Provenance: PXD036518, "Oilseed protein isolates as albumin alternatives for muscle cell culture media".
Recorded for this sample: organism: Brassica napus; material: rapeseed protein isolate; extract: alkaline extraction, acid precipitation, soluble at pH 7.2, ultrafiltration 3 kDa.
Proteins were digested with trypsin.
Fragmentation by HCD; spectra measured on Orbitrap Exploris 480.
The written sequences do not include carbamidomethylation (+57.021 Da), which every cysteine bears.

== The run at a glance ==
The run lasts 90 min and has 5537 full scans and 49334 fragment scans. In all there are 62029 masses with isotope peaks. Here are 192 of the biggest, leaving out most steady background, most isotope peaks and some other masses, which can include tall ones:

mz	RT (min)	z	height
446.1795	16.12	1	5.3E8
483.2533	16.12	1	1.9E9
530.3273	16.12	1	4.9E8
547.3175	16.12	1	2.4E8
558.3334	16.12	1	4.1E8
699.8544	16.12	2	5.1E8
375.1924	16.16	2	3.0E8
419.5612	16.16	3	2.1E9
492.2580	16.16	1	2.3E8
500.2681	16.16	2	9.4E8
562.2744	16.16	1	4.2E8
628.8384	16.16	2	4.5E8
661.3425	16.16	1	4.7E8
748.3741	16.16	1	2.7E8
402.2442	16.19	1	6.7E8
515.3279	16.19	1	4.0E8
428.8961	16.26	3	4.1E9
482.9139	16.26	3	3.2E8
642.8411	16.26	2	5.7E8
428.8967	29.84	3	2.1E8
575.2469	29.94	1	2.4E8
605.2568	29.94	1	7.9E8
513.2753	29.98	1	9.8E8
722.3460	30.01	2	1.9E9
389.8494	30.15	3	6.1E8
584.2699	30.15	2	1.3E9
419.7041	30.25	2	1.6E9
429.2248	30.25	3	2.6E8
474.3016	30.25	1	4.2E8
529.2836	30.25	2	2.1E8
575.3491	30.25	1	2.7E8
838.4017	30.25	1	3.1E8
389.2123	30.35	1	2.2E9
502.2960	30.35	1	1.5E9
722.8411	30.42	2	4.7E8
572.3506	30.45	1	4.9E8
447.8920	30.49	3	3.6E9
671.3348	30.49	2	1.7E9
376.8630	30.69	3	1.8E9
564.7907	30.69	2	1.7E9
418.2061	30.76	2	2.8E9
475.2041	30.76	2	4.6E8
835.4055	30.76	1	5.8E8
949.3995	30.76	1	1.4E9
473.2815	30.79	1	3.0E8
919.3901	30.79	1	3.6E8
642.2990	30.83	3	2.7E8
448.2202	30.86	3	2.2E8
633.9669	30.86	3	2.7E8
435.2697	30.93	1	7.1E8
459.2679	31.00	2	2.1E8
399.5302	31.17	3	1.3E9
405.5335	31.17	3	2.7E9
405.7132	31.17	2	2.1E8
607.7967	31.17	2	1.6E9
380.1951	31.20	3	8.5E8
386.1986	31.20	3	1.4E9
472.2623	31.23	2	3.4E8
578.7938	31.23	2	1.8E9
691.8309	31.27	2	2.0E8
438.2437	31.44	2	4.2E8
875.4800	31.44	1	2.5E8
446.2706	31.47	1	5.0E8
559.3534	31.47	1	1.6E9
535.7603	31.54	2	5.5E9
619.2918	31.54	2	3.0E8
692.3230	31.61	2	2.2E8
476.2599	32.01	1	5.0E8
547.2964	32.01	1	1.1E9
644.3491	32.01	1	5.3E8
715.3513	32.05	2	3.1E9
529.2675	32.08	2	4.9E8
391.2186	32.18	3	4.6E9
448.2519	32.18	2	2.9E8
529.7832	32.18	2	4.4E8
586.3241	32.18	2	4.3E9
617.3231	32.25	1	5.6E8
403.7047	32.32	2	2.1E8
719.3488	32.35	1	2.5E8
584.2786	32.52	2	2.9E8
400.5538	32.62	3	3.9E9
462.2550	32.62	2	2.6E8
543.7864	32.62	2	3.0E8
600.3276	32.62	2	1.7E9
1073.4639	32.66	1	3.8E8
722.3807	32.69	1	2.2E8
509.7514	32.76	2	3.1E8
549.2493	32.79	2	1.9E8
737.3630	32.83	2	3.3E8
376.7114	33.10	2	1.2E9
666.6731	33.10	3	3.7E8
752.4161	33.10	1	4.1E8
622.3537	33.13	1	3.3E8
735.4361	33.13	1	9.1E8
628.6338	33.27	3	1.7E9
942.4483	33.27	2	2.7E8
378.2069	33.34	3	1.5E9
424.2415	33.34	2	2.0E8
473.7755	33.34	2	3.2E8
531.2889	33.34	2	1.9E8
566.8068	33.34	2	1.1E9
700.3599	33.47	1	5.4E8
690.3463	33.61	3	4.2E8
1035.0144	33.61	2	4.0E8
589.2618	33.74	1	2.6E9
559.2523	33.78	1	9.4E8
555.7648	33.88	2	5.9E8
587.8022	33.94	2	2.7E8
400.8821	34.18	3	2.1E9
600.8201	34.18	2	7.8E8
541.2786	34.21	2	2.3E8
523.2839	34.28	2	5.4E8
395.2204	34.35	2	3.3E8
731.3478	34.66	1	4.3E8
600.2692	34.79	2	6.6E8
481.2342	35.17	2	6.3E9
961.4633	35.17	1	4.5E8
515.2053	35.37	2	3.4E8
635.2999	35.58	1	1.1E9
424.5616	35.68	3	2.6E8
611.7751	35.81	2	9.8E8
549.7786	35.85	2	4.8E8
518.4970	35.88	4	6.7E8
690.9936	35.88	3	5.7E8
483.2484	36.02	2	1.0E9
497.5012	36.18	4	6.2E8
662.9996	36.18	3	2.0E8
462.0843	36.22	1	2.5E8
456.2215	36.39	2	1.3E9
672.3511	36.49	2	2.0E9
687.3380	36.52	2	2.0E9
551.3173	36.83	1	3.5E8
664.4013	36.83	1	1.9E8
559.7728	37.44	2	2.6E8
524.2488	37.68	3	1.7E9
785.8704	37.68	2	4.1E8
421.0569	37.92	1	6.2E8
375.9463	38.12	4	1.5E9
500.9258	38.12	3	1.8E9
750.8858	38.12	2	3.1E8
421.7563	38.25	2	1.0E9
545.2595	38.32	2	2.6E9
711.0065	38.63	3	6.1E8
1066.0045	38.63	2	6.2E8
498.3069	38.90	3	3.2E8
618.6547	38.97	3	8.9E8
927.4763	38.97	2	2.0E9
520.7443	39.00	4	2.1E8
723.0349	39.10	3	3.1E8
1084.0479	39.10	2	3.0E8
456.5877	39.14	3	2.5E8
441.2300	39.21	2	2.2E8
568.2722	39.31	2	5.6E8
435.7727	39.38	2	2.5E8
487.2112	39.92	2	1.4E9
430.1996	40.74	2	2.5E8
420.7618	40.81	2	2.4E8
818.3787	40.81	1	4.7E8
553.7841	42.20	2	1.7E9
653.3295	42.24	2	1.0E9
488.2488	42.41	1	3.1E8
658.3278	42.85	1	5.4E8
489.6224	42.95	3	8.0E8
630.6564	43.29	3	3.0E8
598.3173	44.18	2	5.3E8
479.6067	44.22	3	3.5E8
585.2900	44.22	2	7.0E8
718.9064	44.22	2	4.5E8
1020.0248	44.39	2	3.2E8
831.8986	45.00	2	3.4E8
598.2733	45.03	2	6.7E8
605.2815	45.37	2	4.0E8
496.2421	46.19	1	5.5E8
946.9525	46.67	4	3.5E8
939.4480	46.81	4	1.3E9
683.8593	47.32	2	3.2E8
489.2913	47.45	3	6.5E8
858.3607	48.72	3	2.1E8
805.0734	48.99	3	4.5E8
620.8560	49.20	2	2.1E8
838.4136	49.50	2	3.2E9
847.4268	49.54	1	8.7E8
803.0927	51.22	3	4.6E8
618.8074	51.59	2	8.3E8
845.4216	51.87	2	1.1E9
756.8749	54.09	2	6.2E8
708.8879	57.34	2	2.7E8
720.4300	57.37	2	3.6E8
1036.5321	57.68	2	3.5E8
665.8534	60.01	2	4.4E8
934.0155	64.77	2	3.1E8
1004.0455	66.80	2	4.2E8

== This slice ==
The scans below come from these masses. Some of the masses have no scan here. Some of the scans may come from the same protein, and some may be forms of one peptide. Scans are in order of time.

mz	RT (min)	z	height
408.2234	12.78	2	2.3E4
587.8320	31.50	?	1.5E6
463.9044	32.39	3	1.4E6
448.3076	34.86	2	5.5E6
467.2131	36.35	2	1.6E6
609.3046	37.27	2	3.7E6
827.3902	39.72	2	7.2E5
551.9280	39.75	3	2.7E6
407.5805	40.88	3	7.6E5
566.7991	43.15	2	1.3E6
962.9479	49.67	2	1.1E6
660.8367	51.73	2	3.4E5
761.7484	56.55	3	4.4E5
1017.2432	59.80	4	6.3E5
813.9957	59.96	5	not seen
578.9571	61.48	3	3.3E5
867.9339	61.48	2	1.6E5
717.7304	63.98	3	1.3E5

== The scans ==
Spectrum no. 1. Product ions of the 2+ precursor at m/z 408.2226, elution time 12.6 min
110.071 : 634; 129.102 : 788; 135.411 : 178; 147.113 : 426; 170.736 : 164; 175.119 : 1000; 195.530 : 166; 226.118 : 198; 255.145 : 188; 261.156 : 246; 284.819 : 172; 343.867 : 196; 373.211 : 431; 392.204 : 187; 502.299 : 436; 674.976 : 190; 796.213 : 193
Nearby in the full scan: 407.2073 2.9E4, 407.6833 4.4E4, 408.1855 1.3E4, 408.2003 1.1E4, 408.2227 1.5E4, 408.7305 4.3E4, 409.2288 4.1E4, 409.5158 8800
Best hit: no reliable match

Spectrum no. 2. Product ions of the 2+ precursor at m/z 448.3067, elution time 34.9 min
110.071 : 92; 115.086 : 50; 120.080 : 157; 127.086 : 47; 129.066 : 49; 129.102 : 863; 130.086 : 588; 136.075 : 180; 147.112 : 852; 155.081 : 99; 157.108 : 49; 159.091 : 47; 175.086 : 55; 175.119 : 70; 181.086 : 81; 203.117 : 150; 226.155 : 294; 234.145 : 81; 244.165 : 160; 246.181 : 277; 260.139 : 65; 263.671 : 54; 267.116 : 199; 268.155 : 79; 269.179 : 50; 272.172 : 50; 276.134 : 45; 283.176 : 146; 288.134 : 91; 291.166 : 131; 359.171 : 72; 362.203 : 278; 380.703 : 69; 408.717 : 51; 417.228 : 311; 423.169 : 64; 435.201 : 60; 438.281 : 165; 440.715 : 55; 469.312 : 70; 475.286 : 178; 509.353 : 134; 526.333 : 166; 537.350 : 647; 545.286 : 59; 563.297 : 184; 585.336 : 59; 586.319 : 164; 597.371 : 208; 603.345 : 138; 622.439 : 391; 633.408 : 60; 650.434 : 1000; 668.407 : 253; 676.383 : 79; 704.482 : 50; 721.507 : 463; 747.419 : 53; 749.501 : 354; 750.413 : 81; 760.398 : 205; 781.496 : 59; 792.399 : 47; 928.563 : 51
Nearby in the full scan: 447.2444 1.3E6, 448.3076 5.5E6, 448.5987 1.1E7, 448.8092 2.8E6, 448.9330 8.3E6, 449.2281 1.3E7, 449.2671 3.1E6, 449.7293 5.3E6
Best hit: RPALVLVK
How sure: good
Alternative assignments: none found
Source protein: Protein disulfide-isomerase (HID58_088437, A0ABQ7XW73)
Explained peaks: 129.102 [y1-H2O]; 130.086 [y1-NH3]; 147.112 [y1]; 246.181 [y2]; 269.179 [b5 2+]; 438.281 [b4]; 509.353 [a5]; 537.350 [b5]; 622.439 [a6]; 633.408 [b6-NH3]; 650.434 [b6]; 721.507 [a7]; 749.501 [b7]
Looks chimeric with: KTWFIAAGPKPK/3 at m/z 448.60, with 244.165 [y2]; 469.312 [y4]; 526.333 [y5]; 563.297 [b4]; 597.371 [y6]; 668.407 [y7]; 676.383 [b5]; 747.419 [b6]; 781.496 [y8]; 928.563 [y9]

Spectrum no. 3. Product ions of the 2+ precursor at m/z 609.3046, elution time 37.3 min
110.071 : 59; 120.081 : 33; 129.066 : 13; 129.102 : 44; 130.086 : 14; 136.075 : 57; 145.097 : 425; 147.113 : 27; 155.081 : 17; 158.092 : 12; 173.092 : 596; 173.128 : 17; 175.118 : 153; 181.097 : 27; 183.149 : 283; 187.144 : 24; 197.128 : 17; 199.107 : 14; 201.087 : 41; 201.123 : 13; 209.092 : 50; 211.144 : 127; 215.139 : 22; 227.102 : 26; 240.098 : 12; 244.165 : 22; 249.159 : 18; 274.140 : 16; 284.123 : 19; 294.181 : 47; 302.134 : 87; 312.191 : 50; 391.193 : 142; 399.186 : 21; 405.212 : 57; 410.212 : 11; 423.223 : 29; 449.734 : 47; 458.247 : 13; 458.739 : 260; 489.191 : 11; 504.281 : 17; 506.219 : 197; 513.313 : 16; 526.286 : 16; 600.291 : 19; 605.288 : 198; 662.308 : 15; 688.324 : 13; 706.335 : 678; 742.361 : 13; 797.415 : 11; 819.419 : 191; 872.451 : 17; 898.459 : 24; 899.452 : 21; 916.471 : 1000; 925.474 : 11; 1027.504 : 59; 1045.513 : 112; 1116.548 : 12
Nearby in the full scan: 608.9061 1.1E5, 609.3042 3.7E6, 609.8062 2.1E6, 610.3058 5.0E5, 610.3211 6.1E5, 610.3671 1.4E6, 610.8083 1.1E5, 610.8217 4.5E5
Best hit: TAEPITVDTDR
How sure: firm
Alternative assignments: none found
Source protein: Protein disulfide-isomerase (HID58_088437, A0ABQ7XW73)
Explained peaks: 145.097 [a2]; 155.081 [b2-H2O]; 158.092 [y1-NH3]; 173.092 [b2]; 173.128 [int TV-CO]; 175.118 [y1]; 183.149 [int PI-CO]; 187.144 [int IT-CO]; 197.128 [int IT-H2O]; 199.107 [int EP-CO]; 201.087 [int AE]; 201.123 [int TV]; 209.092 [int EP-H2O]; 211.144 [int PI]; 215.139 [int IT]; 227.102 [int EP]; 274.140 [a3]; 284.123 [b3-H2O]; 294.181 [int PIT-H2O]; 302.134 [b3]; 312.191 [int PIT]; 391.193 [y3]; 399.186 [b4]; 410.212 [y7 2+]; 449.734 [y8-H2O 2+]; 458.739 [y8 2+]; 489.191 [y4-NH3]; 506.219 [y4]; 526.286 [int PITVD]; 605.288 [y5]; 688.324 [y6-H2O]; 706.335 [y6]; 819.419 [y7]; 898.459 [y8-H2O]; 899.452 [y8-NH3]; 916.471 [y8]; 1027.504 [y9-H2O]; 1045.513 [y9]; 1116.548 [y10]

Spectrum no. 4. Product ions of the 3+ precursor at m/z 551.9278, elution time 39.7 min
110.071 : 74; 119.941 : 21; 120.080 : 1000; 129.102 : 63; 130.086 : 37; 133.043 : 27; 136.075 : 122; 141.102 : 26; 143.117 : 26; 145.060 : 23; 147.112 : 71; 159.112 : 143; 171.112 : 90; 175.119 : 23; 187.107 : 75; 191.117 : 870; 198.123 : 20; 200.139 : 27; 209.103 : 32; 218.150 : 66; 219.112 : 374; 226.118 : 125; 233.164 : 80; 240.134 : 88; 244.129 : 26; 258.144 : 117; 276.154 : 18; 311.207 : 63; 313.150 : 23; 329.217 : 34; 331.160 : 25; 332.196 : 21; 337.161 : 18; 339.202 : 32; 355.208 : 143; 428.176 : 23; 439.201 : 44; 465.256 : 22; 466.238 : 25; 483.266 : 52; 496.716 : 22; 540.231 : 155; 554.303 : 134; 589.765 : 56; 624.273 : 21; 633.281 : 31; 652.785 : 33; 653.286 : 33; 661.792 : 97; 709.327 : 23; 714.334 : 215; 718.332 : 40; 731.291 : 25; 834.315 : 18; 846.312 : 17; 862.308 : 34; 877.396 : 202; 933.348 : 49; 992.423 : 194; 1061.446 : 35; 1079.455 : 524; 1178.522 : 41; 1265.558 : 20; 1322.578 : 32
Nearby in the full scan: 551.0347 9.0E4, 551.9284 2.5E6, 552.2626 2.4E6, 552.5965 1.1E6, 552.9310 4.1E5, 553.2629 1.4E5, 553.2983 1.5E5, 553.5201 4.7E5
Best hit: AFLGSVSDYCAQHAK
How sure: firm
Alternative assignments: none found
Source protein: hypothetical protein (DARMORV10_A07P24140.1, A0A816Z259)
Explained peaks: 110.071 [Imm-H]; 120.080 [Imm-F]; 129.102 [y1-H2O]; 130.086 [y1-NH3]; 133.043 [Imm-C(cam)]; 136.075 [Imm-Y]; 143.117 [int LG-CO]; 145.060 [int GS]; 147.112 [y1]; 159.112 [int SV-CO]; 171.112 [int LG]; 187.107 [int SV]; 191.117 [a2]; 200.139 [y2-H2O]; 209.103 [int HA]; 218.150 [y2]; 219.112 [b2]; 226.118 [int GSV-H2O]; 240.134 [int LGS-H2O]; 244.129 [int GSV]; 258.144 [int LGS]; 331.160 [int GSVS]; 332.196 [b3]; 337.161 [int AQH]; 355.208 [y3]; 439.201 [y7 2+]; 465.256 [y4-H2O]; 466.238 [y4-NH3]; 483.266 [y4]; 496.716 [y8 2+]; 540.231 [y9 2+]; 554.303 [y5]; 589.765 [y10 2+]; 624.273 [y11-H2O 2+]; 633.281 [y11 2+]; 652.785 [y12-H2O 2+]; 653.286 [y12-H2O 2+ isotope]; 661.792 [y12 2+]; 709.327 [y13-H2O 2+]; 714.334 [y6]; 718.332 [y13 2+]; 877.396 [y7]; 992.423 [y8]; 1061.446 [y9-H2O]; 1079.455 [y9]; 1178.522 [y10]; 1265.558 [y11]; 1322.578 [y12]

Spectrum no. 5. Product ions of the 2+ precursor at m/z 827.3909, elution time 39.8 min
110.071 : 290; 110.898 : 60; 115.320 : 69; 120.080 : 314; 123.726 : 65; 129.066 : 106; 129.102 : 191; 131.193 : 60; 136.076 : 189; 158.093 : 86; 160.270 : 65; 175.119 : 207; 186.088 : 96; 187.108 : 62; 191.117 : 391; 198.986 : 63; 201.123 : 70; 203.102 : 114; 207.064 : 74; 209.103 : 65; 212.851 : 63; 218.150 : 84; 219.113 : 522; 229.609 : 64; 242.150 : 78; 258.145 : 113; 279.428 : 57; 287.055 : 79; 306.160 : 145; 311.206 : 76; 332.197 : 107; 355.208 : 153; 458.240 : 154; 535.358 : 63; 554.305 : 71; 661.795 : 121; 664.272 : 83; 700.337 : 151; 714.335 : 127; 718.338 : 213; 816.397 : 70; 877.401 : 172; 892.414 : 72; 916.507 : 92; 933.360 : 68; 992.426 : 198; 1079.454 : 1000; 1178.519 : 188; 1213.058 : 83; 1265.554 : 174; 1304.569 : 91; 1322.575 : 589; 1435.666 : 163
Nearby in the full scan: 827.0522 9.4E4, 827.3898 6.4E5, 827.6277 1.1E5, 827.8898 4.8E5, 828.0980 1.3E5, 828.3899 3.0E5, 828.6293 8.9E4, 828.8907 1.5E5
Same neutral mass as scan 4, in a different charge state and at about the same time. Shared peaks include that scan's y7, y8, y9, y10, y11, y12, y12 2+ and y13 2+.
Best hit: AFLGSVSDYCAQHAK
How sure: firm
Alternative assignments: none found
Source protein: hypothetical protein (DARMORV10_A07P24140.1, A0A816Z259)
Explained peaks: 110.071 [Imm-H]; 120.080 [Imm-F]; 129.102 [y1-H2O]; 136.076 [Imm-Y]; 187.108 [int SV]; 191.117 [a2]; 201.123 [y2-NH3]; 209.103 [int HA]; 218.150 [y2]; 219.113 [b2]; 258.145 [int LGS]; 332.197 [b3]; 355.208 [y3]; 458.240 [b5-H2O]; 554.305 [y5]; 661.795 [y12 2+]; 714.335 [y6]; 718.338 [y13 2+]; 877.401 [y7]; 992.426 [y8]; 1079.454 [y9]; 1178.519 [y10]; 1265.554 [y11]; 1304.569 [y12-H2O]; 1322.575 [y12]; 1435.666 [y13]

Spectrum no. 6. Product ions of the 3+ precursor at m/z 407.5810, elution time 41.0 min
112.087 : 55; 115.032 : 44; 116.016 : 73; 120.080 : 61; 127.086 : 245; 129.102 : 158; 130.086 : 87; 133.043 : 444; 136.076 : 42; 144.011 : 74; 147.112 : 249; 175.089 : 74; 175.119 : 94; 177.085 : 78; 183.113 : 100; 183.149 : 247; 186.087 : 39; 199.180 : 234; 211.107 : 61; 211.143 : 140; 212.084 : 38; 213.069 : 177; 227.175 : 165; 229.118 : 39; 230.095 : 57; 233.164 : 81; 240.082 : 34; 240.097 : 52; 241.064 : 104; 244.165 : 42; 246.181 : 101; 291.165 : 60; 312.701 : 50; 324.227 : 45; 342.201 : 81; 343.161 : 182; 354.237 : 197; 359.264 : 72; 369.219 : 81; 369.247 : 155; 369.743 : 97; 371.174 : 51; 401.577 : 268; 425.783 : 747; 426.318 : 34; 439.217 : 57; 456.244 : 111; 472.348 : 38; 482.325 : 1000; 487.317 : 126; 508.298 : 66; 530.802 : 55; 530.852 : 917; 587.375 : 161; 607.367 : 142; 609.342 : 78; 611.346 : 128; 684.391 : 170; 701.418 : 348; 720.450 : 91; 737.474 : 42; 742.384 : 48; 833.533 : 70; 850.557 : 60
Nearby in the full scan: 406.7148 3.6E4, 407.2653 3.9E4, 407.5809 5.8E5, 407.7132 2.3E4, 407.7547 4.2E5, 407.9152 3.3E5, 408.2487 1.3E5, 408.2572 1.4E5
Best hit: CPILIVRPPR
How sure: firm
Alternative assignments: none found
Source protein: hypothetical protein (DARMORV10_A07P24140.1, A0A816Z259)
Explained peaks: 112.087 [Imm-R-NH3]; 133.043 [a1]; 175.119 [y1]; 183.149 [int PI-CO]; 199.180 [int IL-CO]; 211.143 [int PI]; 227.175 [int IL]; 230.095 [a2]; 240.082 [b2-H2O]; 312.701 [y5 2+]; 324.227 [int PIL]; 354.237 [y9 3+]; 369.219 [y3]; 371.174 [b3]; 401.577 [p-H2O 3+]; 425.783 [y7 2+]; 482.325 [y8 2+]; 508.298 [y4-NH3]; 530.852 [y9 2+]; 607.367 [y5-NH3]; 720.450 [y6-NH3]; 737.474 [y6]; 833.533 [y7-NH3]; 850.557 [y7]

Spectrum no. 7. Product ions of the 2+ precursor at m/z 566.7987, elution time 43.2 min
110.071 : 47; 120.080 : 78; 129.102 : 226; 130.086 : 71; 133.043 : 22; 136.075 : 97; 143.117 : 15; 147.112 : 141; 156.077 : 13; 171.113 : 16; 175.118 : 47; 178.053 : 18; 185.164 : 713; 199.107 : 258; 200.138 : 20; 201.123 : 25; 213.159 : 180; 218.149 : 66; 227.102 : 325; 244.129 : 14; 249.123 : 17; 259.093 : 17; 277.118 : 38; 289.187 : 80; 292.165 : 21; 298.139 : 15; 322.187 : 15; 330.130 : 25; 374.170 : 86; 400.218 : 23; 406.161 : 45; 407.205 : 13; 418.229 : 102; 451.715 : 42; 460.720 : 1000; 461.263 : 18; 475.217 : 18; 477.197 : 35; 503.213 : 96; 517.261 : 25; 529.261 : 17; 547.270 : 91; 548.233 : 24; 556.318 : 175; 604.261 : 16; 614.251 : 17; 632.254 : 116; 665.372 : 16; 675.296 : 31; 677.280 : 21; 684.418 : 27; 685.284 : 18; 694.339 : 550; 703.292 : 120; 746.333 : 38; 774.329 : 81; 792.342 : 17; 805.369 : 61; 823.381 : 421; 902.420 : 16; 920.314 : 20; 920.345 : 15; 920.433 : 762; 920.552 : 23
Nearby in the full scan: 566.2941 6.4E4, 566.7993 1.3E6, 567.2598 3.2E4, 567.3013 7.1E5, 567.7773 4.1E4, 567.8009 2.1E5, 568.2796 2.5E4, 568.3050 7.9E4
Best hit: VLPEFEEAAK
How sure: firm
Alternative assignments: none found
Source protein: Protein disulfide-isomerase (HID58_088437, A0ABQ7XW73)
Explained peaks: 120.080 [Imm-F]; 129.102 [y1-H2O]; 130.086 [y1-NH3]; 147.112 [y1]; 185.164 [a2]; 199.107 [int PE-CO]; 200.138 [y2-H2O]; 201.123 [y2-NH3]; 213.159 [b2]; 218.149 [y2]; 227.102 [int PE]; 249.123 [int EF-CO]; 259.093 [int EE]; 277.118 [int EF]; 289.187 [y3]; 330.130 [int EEA]; 374.170 [int PEF]; 400.218 [y4-H2O]; 406.161 [int EFE]; 418.229 [y4]; 451.715 [y8-H2O 2+]; 460.720 [y8 2+]; 477.197 [int FEEA]; 503.213 [int PEFE]; 517.261 [y9 2+]; 529.261 [y5-H2O]; 547.270 [y5]; 632.254 [int PEFEE]; 694.339 [y6]; 703.292 [int PEFEEA]; 805.369 [y7-H2O]; 823.381 [y7]; 902.420 [y8-H2O]; 920.433 [y8]

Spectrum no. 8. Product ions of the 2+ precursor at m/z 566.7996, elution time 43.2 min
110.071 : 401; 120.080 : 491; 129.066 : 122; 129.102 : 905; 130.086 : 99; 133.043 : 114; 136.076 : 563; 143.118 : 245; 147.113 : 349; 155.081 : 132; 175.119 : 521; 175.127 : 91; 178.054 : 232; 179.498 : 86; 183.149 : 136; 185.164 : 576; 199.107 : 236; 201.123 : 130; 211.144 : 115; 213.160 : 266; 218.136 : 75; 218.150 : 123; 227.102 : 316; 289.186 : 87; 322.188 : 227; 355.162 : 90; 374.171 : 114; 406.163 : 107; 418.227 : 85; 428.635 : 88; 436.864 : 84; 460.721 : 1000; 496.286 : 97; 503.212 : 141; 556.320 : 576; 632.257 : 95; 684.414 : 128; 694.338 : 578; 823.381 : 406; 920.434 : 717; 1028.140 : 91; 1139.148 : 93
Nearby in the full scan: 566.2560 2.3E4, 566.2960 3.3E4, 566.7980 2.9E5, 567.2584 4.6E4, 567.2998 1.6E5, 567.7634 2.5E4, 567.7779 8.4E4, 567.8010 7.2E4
The same precursor as scan 7 and at about the same time. The peaks in common include that scan's y1, y2, y3, y4, y6, y7, y8 and y8 2+.
Best hit: VLPEFEEAAK
How sure: firm
Alternative assignments: none found
Source protein: Protein disulfide-isomerase (HID58_088437, A0ABQ7XW73)
Explained peaks: 120.080 [Imm-F]; 129.102 [y1-H2O]; 130.086 [y1-NH3]; 147.113 [y1]; 183.149 [int LP-CO]; 185.164 [a2]; 199.107 [int PE-CO]; 201.123 [y2-NH3]; 211.144 [int LP]; 213.160 [b2]; 218.150 [y2]; 227.102 [int PE]; 289.186 [y3]; 374.171 [int PEF]; 406.163 [int EFE]; 418.227 [y4]; 460.721 [y8 2+]; 503.212 [int PEFE]; 632.257 [int PEFEE]; 694.338 [y6]; 823.381 [y7]; 920.434 [y8]

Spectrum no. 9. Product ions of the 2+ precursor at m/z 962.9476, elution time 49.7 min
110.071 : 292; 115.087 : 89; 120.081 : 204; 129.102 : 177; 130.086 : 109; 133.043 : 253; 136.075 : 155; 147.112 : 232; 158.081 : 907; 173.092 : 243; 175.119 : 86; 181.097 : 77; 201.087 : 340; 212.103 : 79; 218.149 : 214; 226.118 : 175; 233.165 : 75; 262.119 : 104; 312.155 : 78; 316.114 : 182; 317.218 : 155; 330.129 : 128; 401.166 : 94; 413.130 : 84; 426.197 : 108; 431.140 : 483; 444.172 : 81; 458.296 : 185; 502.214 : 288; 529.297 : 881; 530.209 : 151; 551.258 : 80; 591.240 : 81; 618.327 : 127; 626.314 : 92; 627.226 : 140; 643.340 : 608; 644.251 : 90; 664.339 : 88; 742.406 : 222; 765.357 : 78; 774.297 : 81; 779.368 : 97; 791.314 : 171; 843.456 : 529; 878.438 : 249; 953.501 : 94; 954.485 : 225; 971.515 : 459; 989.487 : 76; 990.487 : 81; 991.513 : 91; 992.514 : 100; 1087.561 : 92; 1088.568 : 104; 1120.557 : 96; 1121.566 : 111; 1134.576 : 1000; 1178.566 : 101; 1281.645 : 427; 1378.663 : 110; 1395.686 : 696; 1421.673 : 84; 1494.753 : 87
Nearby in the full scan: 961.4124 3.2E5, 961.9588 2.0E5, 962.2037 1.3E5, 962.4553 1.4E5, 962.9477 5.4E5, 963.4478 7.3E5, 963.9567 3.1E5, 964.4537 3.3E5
Best hit: AEDDVNFYQTVNPDVAK
How sure: firm
Alternative assignments: none found
Source protein: Protein disulfide-isomerase (HID58_088437, A0ABQ7XW73)
Explained peaks: 120.081 [Imm-F]; 129.102 [y1-H2O]; 130.086 [y1-NH3]; 136.075 [Imm-Y]; 147.112 [y1]; 173.092 [a2]; 201.087 [b2]; 212.103 [int NP]; 218.149 [y2]; 262.119 [int NF]; 312.155 [int PDV]; 316.114 [b3]; 317.218 [y3]; 330.129 [int DDV]; 413.130 [b4-H2O]; 426.197 [int VNPD]; 431.140 [b4]; 444.172 [int DDVN]; 502.214 [a5]; 529.297 [y5]; 530.209 [b5]; 626.314 [y6-NH3]; 627.226 [b6-NH3]; 643.340 [y6]; 644.251 [b6]; 742.406 [y7]; 774.297 [b7-NH3]; 791.314 [b7]; 843.456 [y8]; 953.501 [y9-H2O]; 954.485 [y9-NH3]; 971.515 [y9]; 1134.576 [y10]; 1281.645 [y11]; 1378.663 [y12-NH3]; 1395.686 [y12]; 1494.753 [y13]

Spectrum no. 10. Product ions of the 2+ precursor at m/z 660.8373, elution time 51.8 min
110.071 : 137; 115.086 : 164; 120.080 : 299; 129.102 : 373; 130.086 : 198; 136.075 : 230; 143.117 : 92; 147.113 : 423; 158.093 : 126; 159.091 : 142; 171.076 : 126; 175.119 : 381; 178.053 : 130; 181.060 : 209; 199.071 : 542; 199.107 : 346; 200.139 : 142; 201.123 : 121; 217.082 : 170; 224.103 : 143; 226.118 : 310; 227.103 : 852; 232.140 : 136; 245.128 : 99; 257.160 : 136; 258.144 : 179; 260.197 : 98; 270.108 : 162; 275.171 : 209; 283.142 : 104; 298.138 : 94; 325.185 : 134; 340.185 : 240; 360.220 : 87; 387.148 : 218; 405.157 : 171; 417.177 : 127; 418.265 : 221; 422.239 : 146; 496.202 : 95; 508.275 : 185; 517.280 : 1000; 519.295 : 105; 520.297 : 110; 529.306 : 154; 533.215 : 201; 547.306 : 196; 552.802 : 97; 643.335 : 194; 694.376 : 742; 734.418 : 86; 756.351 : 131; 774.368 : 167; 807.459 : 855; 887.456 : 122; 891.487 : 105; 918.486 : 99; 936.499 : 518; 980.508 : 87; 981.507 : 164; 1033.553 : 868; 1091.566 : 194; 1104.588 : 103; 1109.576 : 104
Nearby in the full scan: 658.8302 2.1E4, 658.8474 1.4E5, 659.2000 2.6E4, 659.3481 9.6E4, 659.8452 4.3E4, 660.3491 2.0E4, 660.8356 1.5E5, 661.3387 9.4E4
Best hit: ESAPEIFESAIK
How sure: firm
Alternative assignments: none found
Source protein: Protein disulfide-isomerase (HID58_088437, A0ABQ7XW73)
Explained peaks: 120.080 [Imm-F]; 129.102 [y1-H2O]; 130.086 [y1-NH3]; 147.113 [y1]; 199.071 [b2-H2O]; 199.107 [int PE-CO]; 217.082 [b2]; 227.103 [int PE]; 260.197 [y2]; 270.108 [b3-H2O]; 298.138 [int APE]; 340.185 [int PEI]; 418.265 [y4]; 496.202 [b5-H2O]; 508.275 [y9-H2O 2+]; 517.280 [y9 2+]; 547.306 [y5]; 552.802 [y10 2+]; 694.376 [y6]; 756.351 [b7-H2O]; 774.368 [b7]; 807.459 [y7]; 918.486 [y8-H2O]; 936.499 [y8]; 1033.553 [y9]; 1104.588 [y10]

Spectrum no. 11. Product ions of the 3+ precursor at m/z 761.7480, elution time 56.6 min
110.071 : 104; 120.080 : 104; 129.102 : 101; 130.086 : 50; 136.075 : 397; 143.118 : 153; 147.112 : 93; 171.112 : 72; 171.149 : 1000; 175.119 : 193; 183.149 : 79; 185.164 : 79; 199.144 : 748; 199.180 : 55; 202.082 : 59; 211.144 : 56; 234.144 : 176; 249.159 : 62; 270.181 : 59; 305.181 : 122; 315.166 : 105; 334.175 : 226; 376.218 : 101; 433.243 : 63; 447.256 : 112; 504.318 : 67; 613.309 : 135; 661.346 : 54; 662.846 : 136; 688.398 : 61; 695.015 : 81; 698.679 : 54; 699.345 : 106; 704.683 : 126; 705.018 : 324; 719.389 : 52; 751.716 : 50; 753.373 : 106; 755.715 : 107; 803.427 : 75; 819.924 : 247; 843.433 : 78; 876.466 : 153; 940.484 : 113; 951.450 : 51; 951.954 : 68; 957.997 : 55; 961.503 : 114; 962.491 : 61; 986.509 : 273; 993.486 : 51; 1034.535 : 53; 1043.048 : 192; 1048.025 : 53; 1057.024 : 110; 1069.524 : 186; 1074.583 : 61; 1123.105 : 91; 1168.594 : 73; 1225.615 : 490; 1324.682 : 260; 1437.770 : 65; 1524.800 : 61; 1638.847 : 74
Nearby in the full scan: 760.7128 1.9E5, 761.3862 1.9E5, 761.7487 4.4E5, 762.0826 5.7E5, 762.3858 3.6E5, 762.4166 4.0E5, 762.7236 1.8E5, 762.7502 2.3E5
Best hit: VVLGYLNSLVGVEHDQLAAASK
How sure: firm
Alternative assignments: none found
Source protein: Protein disulfide-isomerase (HID58_088437, A0ABQ7XW73)
Explained peaks: 110.071 [Imm-H]; 129.102 [y1-H2O]; 130.086 [y1-NH3]; 136.075 [Imm-Y]; 143.118 [int LG-CO]; 147.112 [y1]; 171.112 [int LG]; 171.149 [a2]; 199.144 [b2]; 202.082 [int NS]; 234.144 [y2]; 270.181 [int VLG]; 305.181 [y3]; 315.166 [int LNS]; 334.175 [int LGY]; 376.218 [y4]; 433.243 [int VLGY]; 447.256 [y5]; 613.309 [y12 2+]; 662.846 [y13 2+]; 688.398 [y7]; 719.389 [y14 2+]; 803.427 [y8]; 819.924 [y16 2+]; 876.466 [y17 2+]; 940.484 [y9]; 957.997 [y18 2+]; 986.509 [y19 2+]; 1034.535 [y20-NH3 2+]; 1043.048 [y20 2+]; 1069.524 [y10]; 1168.594 [y11]; 1225.615 [y12]; 1324.682 [y13]; 1437.770 [y14]; 1524.800 [y15]; 1638.847 [y16]

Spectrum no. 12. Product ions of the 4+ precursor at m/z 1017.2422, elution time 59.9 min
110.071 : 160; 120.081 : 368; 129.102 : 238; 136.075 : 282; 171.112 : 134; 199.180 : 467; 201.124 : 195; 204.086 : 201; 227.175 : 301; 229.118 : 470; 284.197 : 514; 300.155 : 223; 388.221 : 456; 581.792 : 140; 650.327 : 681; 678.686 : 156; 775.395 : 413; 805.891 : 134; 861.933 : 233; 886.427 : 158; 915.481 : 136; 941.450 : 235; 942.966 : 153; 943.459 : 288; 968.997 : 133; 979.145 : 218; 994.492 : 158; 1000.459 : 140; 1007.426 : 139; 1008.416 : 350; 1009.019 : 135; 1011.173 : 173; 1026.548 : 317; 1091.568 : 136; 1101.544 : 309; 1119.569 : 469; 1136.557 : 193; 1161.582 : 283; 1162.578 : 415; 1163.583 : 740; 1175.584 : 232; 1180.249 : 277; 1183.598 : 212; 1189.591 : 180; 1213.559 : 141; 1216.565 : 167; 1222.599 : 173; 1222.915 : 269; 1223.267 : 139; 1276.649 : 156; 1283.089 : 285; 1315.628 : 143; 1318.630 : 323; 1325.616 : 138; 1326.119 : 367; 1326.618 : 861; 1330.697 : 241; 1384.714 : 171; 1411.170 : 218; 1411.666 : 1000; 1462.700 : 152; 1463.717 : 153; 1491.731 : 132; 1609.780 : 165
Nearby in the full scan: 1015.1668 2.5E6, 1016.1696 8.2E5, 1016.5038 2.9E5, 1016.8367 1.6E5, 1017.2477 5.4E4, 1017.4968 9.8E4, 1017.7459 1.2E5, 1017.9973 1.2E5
Best hit: IDATEENELAHQYSVQGFPTILFFVDGEHKPYTGGR
How sure: good
Alternative assignments: none found
Source protein: Protein disulfide-isomerase (HID58_088437, A0ABQ7XW73)
Explained peaks: 110.071 [Imm-H]; 120.081 [Imm-F]; 136.075 [Imm-Y]; 201.124 [a2]; 229.118 [b2]; 300.155 [b3]; 650.327 [y6]; 678.686 [y18 3+]; 861.933 [y15 2+]; 915.481 [y8]; 968.997 [y17 2+]; 1009.019 [y18-NH3 2+]; 1101.544 [y10]; 1119.569 [y20 2+]; 1136.557 [y30 3+]; 1183.598 [y21 2+]; 1216.565 [y11]; 1222.599 [y32 3+]; 1276.649 [y23 2+]; 1315.628 [y12]; 1462.700 [y13]; 1609.780 [y14]

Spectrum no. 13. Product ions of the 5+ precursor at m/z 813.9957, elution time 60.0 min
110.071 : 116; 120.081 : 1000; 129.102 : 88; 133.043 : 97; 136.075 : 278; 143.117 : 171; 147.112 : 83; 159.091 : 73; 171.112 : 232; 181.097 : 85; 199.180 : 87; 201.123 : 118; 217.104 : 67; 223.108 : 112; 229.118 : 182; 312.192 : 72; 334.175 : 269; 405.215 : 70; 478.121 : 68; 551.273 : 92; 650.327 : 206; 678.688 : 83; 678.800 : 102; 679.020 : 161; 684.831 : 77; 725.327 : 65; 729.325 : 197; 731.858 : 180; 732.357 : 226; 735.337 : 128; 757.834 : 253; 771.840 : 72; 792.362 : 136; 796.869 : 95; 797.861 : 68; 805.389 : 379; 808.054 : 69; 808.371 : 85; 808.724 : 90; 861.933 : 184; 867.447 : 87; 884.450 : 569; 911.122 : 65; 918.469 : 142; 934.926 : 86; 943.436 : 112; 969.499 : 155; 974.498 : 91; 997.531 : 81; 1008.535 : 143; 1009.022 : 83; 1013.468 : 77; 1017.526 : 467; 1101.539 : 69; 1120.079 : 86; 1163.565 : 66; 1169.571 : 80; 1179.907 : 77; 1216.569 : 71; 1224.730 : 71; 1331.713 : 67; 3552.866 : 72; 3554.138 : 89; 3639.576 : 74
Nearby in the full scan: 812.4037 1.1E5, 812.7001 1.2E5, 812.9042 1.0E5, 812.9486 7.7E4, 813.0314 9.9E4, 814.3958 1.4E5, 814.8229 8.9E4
Same neutral mass as scan 12, at another charge and at about the same time. Shared peaks include scan 12's b2, y6, y10, y11, y15 2+ and y18 3+.
Best hit: IDATEENELAHQYSVQGFPTILFFVDGEHKPYTGGR
How sure: good
Alternative assignments: none found
Source protein: Protein disulfide-isomerase (HID58_088437, A0ABQ7XW73)
Explained peaks: 110.071 [Imm-H]; 120.081 [Imm-F]; 136.075 [Imm-Y]; 201.123 [a2]; 229.118 [b2]; 312.192 [int PTI]; 551.273 [y10 2+]; 650.327 [y6]; 678.688 [y18 3+]; 679.020 [y18 3+ isotope]; 731.858 [y13 2+]; 732.357 [y13 2+ isotope]; 757.834 [b13 2+]; 792.362 [b14-H2O 2+]; 796.869 [y14-NH3 2+]; 805.389 [y14 2+]; 861.933 [y15 2+]; 918.469 [y16 2+]; 934.926 [b17-NH3 2+]; 943.436 [b17 2+]; 1008.535 [y18-H2O 2+]; 1009.022 [y18-NH3 2+]; 1017.526 [y18 2+]; 1101.539 [y10]; 1163.565 [b21-H2O 2+]; 1216.569 [y11]

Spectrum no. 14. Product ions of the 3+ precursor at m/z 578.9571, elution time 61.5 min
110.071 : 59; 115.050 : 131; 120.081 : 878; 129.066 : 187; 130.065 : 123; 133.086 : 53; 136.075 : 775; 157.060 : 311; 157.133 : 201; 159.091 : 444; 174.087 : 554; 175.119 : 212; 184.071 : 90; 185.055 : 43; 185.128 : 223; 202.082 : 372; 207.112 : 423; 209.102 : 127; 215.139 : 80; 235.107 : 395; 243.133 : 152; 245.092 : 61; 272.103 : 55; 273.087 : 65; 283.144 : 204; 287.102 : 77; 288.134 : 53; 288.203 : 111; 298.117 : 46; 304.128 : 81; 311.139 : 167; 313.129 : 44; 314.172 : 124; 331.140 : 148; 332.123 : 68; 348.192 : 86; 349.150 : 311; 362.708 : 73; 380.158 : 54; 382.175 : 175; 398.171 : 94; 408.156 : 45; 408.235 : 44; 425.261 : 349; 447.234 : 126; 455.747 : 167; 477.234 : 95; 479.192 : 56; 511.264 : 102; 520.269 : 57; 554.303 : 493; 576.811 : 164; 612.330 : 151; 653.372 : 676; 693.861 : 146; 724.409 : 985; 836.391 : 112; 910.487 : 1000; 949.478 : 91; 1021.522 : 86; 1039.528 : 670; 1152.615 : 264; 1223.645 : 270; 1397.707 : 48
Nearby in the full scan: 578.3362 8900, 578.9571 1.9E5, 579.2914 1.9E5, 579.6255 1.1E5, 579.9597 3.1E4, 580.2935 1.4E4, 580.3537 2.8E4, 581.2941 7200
Best hit: NSFYALEWAVEHLR
How sure: firm
Alternative assignments: none found
Source protein: hypothetical protein (DARMORV10_A07P24140.1, A0A816Z259)
Explained peaks: 110.071 [Imm-H]; 120.081 [Imm-F]; 136.075 [Imm-Y]; 157.133 [int AL-CO]; 159.091 [Imm-W]; 174.087 [a2]; 175.119 [y1]; 184.071 [b2-H2O]; 185.055 [b2-NH3]; 185.128 [int AL]; 202.082 [b2]; 207.112 [int SF-CO]; 215.139 [int LE-CO]; 235.107 [int SF]; 243.133 [int LE]; 283.144 [int FY-CO]; 288.203 [y2]; 311.139 [int FY]; 314.172 [int ALE]; 331.140 [b3-H2O]; 332.123 [b3-NH3]; 348.192 [int YAL]; 349.150 [b3]; 362.708 [y6 2+]; 380.158 [int SFY-H2O]; 382.175 [int FYA]; 398.171 [int SFY]; 408.235 [y3-NH3]; 425.261 [y3]; 447.234 [y7-NH3 2+]; 455.747 [y7 2+]; 477.234 [int YALE]; 511.264 [y8-H2O 2+]; 520.269 [y8 2+]; 554.303 [y4]; 576.811 [y9 2+]; 612.330 [y10 2+]; 653.372 [y5]; 693.861 [y11 2+]; 724.409 [y6]; 910.487 [y7]; 1021.522 [y8-H2O]; 1039.528 [y8]; 1152.615 [y9]; 1223.645 [y10]

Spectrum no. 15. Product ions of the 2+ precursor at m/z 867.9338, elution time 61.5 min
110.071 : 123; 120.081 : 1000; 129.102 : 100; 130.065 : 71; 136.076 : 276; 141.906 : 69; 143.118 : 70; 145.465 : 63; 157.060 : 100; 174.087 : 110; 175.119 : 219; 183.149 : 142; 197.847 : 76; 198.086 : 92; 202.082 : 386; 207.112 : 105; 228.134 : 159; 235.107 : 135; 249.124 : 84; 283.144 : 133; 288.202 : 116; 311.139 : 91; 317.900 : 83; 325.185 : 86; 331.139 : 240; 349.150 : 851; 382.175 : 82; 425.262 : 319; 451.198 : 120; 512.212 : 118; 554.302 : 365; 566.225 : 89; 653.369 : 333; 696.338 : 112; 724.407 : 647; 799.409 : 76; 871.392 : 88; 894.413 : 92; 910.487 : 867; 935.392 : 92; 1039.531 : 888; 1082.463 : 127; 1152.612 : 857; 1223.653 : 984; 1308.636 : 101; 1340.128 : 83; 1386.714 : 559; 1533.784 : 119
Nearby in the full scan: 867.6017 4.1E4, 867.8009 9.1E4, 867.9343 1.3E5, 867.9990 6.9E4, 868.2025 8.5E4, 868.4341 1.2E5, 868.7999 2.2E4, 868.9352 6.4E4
Same neutral mass as scan 14, in a different charge state and at about the same time. The peaks in common include scan 14's y3, y4, y5, y6, y7, y8, y9 and y10.
Best hit: NSFYALEWAVEHLR
How sure: firm
Alternative assignments: none found
Source protein: hypothetical protein (DARMORV10_A07P24140.1, A0A816Z259)
Explained peaks: 110.071 [Imm-H]; 120.081 [Imm-F]; 136.076 [Imm-Y]; 174.087 [a2]; 175.119 [y1]; 202.082 [b2]; 207.112 [int SF-CO]; 235.107 [int SF]; 283.144 [int FY-CO]; 288.202 [y2]; 311.139 [int FY]; 331.139 [b3-H2O]; 349.150 [b3]; 382.175 [int FYA]; 425.262 [y3]; 512.212 [b4]; 554.302 [y4]; 566.225 [b5-NH3]; 653.369 [y5]; 696.338 [b6]; 724.407 [y6]; 910.487 [y7]; 1039.531 [y8]; 1152.612 [y9]; 1223.653 [y10]; 1386.714 [y11]; 1533.784 [y12]

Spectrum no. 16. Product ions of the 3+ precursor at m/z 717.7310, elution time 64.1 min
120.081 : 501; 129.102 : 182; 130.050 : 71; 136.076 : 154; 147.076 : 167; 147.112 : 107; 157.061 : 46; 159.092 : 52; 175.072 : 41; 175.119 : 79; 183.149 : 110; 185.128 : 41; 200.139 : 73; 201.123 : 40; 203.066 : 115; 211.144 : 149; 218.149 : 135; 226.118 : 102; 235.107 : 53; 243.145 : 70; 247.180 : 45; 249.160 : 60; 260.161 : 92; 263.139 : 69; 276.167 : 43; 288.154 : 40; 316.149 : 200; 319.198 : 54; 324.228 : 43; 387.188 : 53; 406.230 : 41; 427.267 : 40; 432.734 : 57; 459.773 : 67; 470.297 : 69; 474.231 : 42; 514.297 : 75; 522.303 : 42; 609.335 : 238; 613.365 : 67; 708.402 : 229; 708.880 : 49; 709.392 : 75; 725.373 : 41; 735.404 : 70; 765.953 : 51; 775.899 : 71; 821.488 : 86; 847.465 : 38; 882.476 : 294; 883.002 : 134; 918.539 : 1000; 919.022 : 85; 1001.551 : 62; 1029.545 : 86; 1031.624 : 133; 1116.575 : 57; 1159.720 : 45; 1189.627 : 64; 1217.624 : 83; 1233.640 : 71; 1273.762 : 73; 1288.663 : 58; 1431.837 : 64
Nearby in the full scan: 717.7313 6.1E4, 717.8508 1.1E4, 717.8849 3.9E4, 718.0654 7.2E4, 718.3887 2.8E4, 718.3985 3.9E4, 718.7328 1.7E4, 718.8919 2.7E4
Best hit: SDLASFVSANKLPLVSVFTR
How sure: firm
Alternative assignments: none found
Source protein: Protein disulfide-isomerase (HID58_088437, A0ABQ7XW73)
Explained peaks: 120.081 [Imm-F]; 175.072 [a2]; 175.119 [y1]; 183.149 [int LP-CO]; 185.128 [int LA]; 203.066 [b2]; 211.144 [int LP]; 235.107 [int SF]; 243.145 [int NK]; 276.167 [y2]; 288.154 [a3]; 316.149 [b3]; 324.228 [int LPL]; 387.188 [b4]; 427.267 [int ANKL]; 459.773 [y8 2+]; 522.303 [y4]; 609.335 [y5]; 708.402 [y6]; 765.953 [y14 2+]; 821.488 [y7]; 883.002 [y16 2+]; 918.539 [y8]; 1031.624 [y9]; 1159.720 [y10]; 1233.640 [b12]; 1273.762 [y11]; 1431.837 [y13]

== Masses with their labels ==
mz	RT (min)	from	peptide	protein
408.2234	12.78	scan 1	unlabelled	-
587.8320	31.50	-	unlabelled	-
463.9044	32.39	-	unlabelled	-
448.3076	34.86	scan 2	RPALVLVK	Protein disulfide-isomerase (A0ABQ7XW73)
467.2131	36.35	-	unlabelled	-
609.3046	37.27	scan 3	TAEPITVDTDR	Protein disulfide-isomerase (A0ABQ7XW73)
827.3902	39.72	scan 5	AFLGSVSDYCAQHAK	hypothetical protein (A0A816Z259)
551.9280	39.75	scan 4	AFLGSVSDYCAQHAK	hypothetical protein (A0A816Z259)
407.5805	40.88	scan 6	CPILIVRPPR	hypothetical protein (A0A816Z259)
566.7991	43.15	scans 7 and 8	VLPEFEEAAK	Protein disulfide-isomerase (A0ABQ7XW73)
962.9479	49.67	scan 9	AEDDVNFYQTVNPDVAK	Protein disulfide-isomerase (A0ABQ7XW73)
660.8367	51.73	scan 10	ESAPEIFESAIK	Protein disulfide-isomerase (A0ABQ7XW73)
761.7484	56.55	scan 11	VVLGYLNSLVGVEHDQLAAASK	Protein disulfide-isomerase (A0ABQ7XW73)
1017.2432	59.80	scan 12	IDATEENELAHQYSVQGFPTILFFVDGEHKPYTGGR	Protein disulfide-isomerase (A0ABQ7XW73)
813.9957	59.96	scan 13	IDATEENELAHQYSVQGFPTILFFVDGEHKPYTGGR	Protein disulfide-isomerase (A0ABQ7XW73)
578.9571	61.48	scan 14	NSFYALEWAVEHLR	hypothetical protein (A0A816Z259)
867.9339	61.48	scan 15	NSFYALEWAVEHLR	hypothetical protein (A0A816Z259)
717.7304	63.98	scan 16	SDLASFVSANKLPLVSVFTR	Protein disulfide-isomerase (A0ABQ7XW73)

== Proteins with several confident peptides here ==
- Scans 2, 3, 7, 8, 9, 10, 11, 12, 13 and 16: 8 peptides of Protein disulfide-isomerase (HID58_088437, A0ABQ7XW73). These scans cover residues 314-349, 385-423, 433-440, 456-487, 502-511 and 681-691 of its 753 residues.
- Scans 4, 5, 6, 14 and 15: 3 peptides of hypothetical protein (DARMORV10_A07P24140.1, A0A816Z259). These scans cover residues 37-50 and 163-187 of its 201 residues.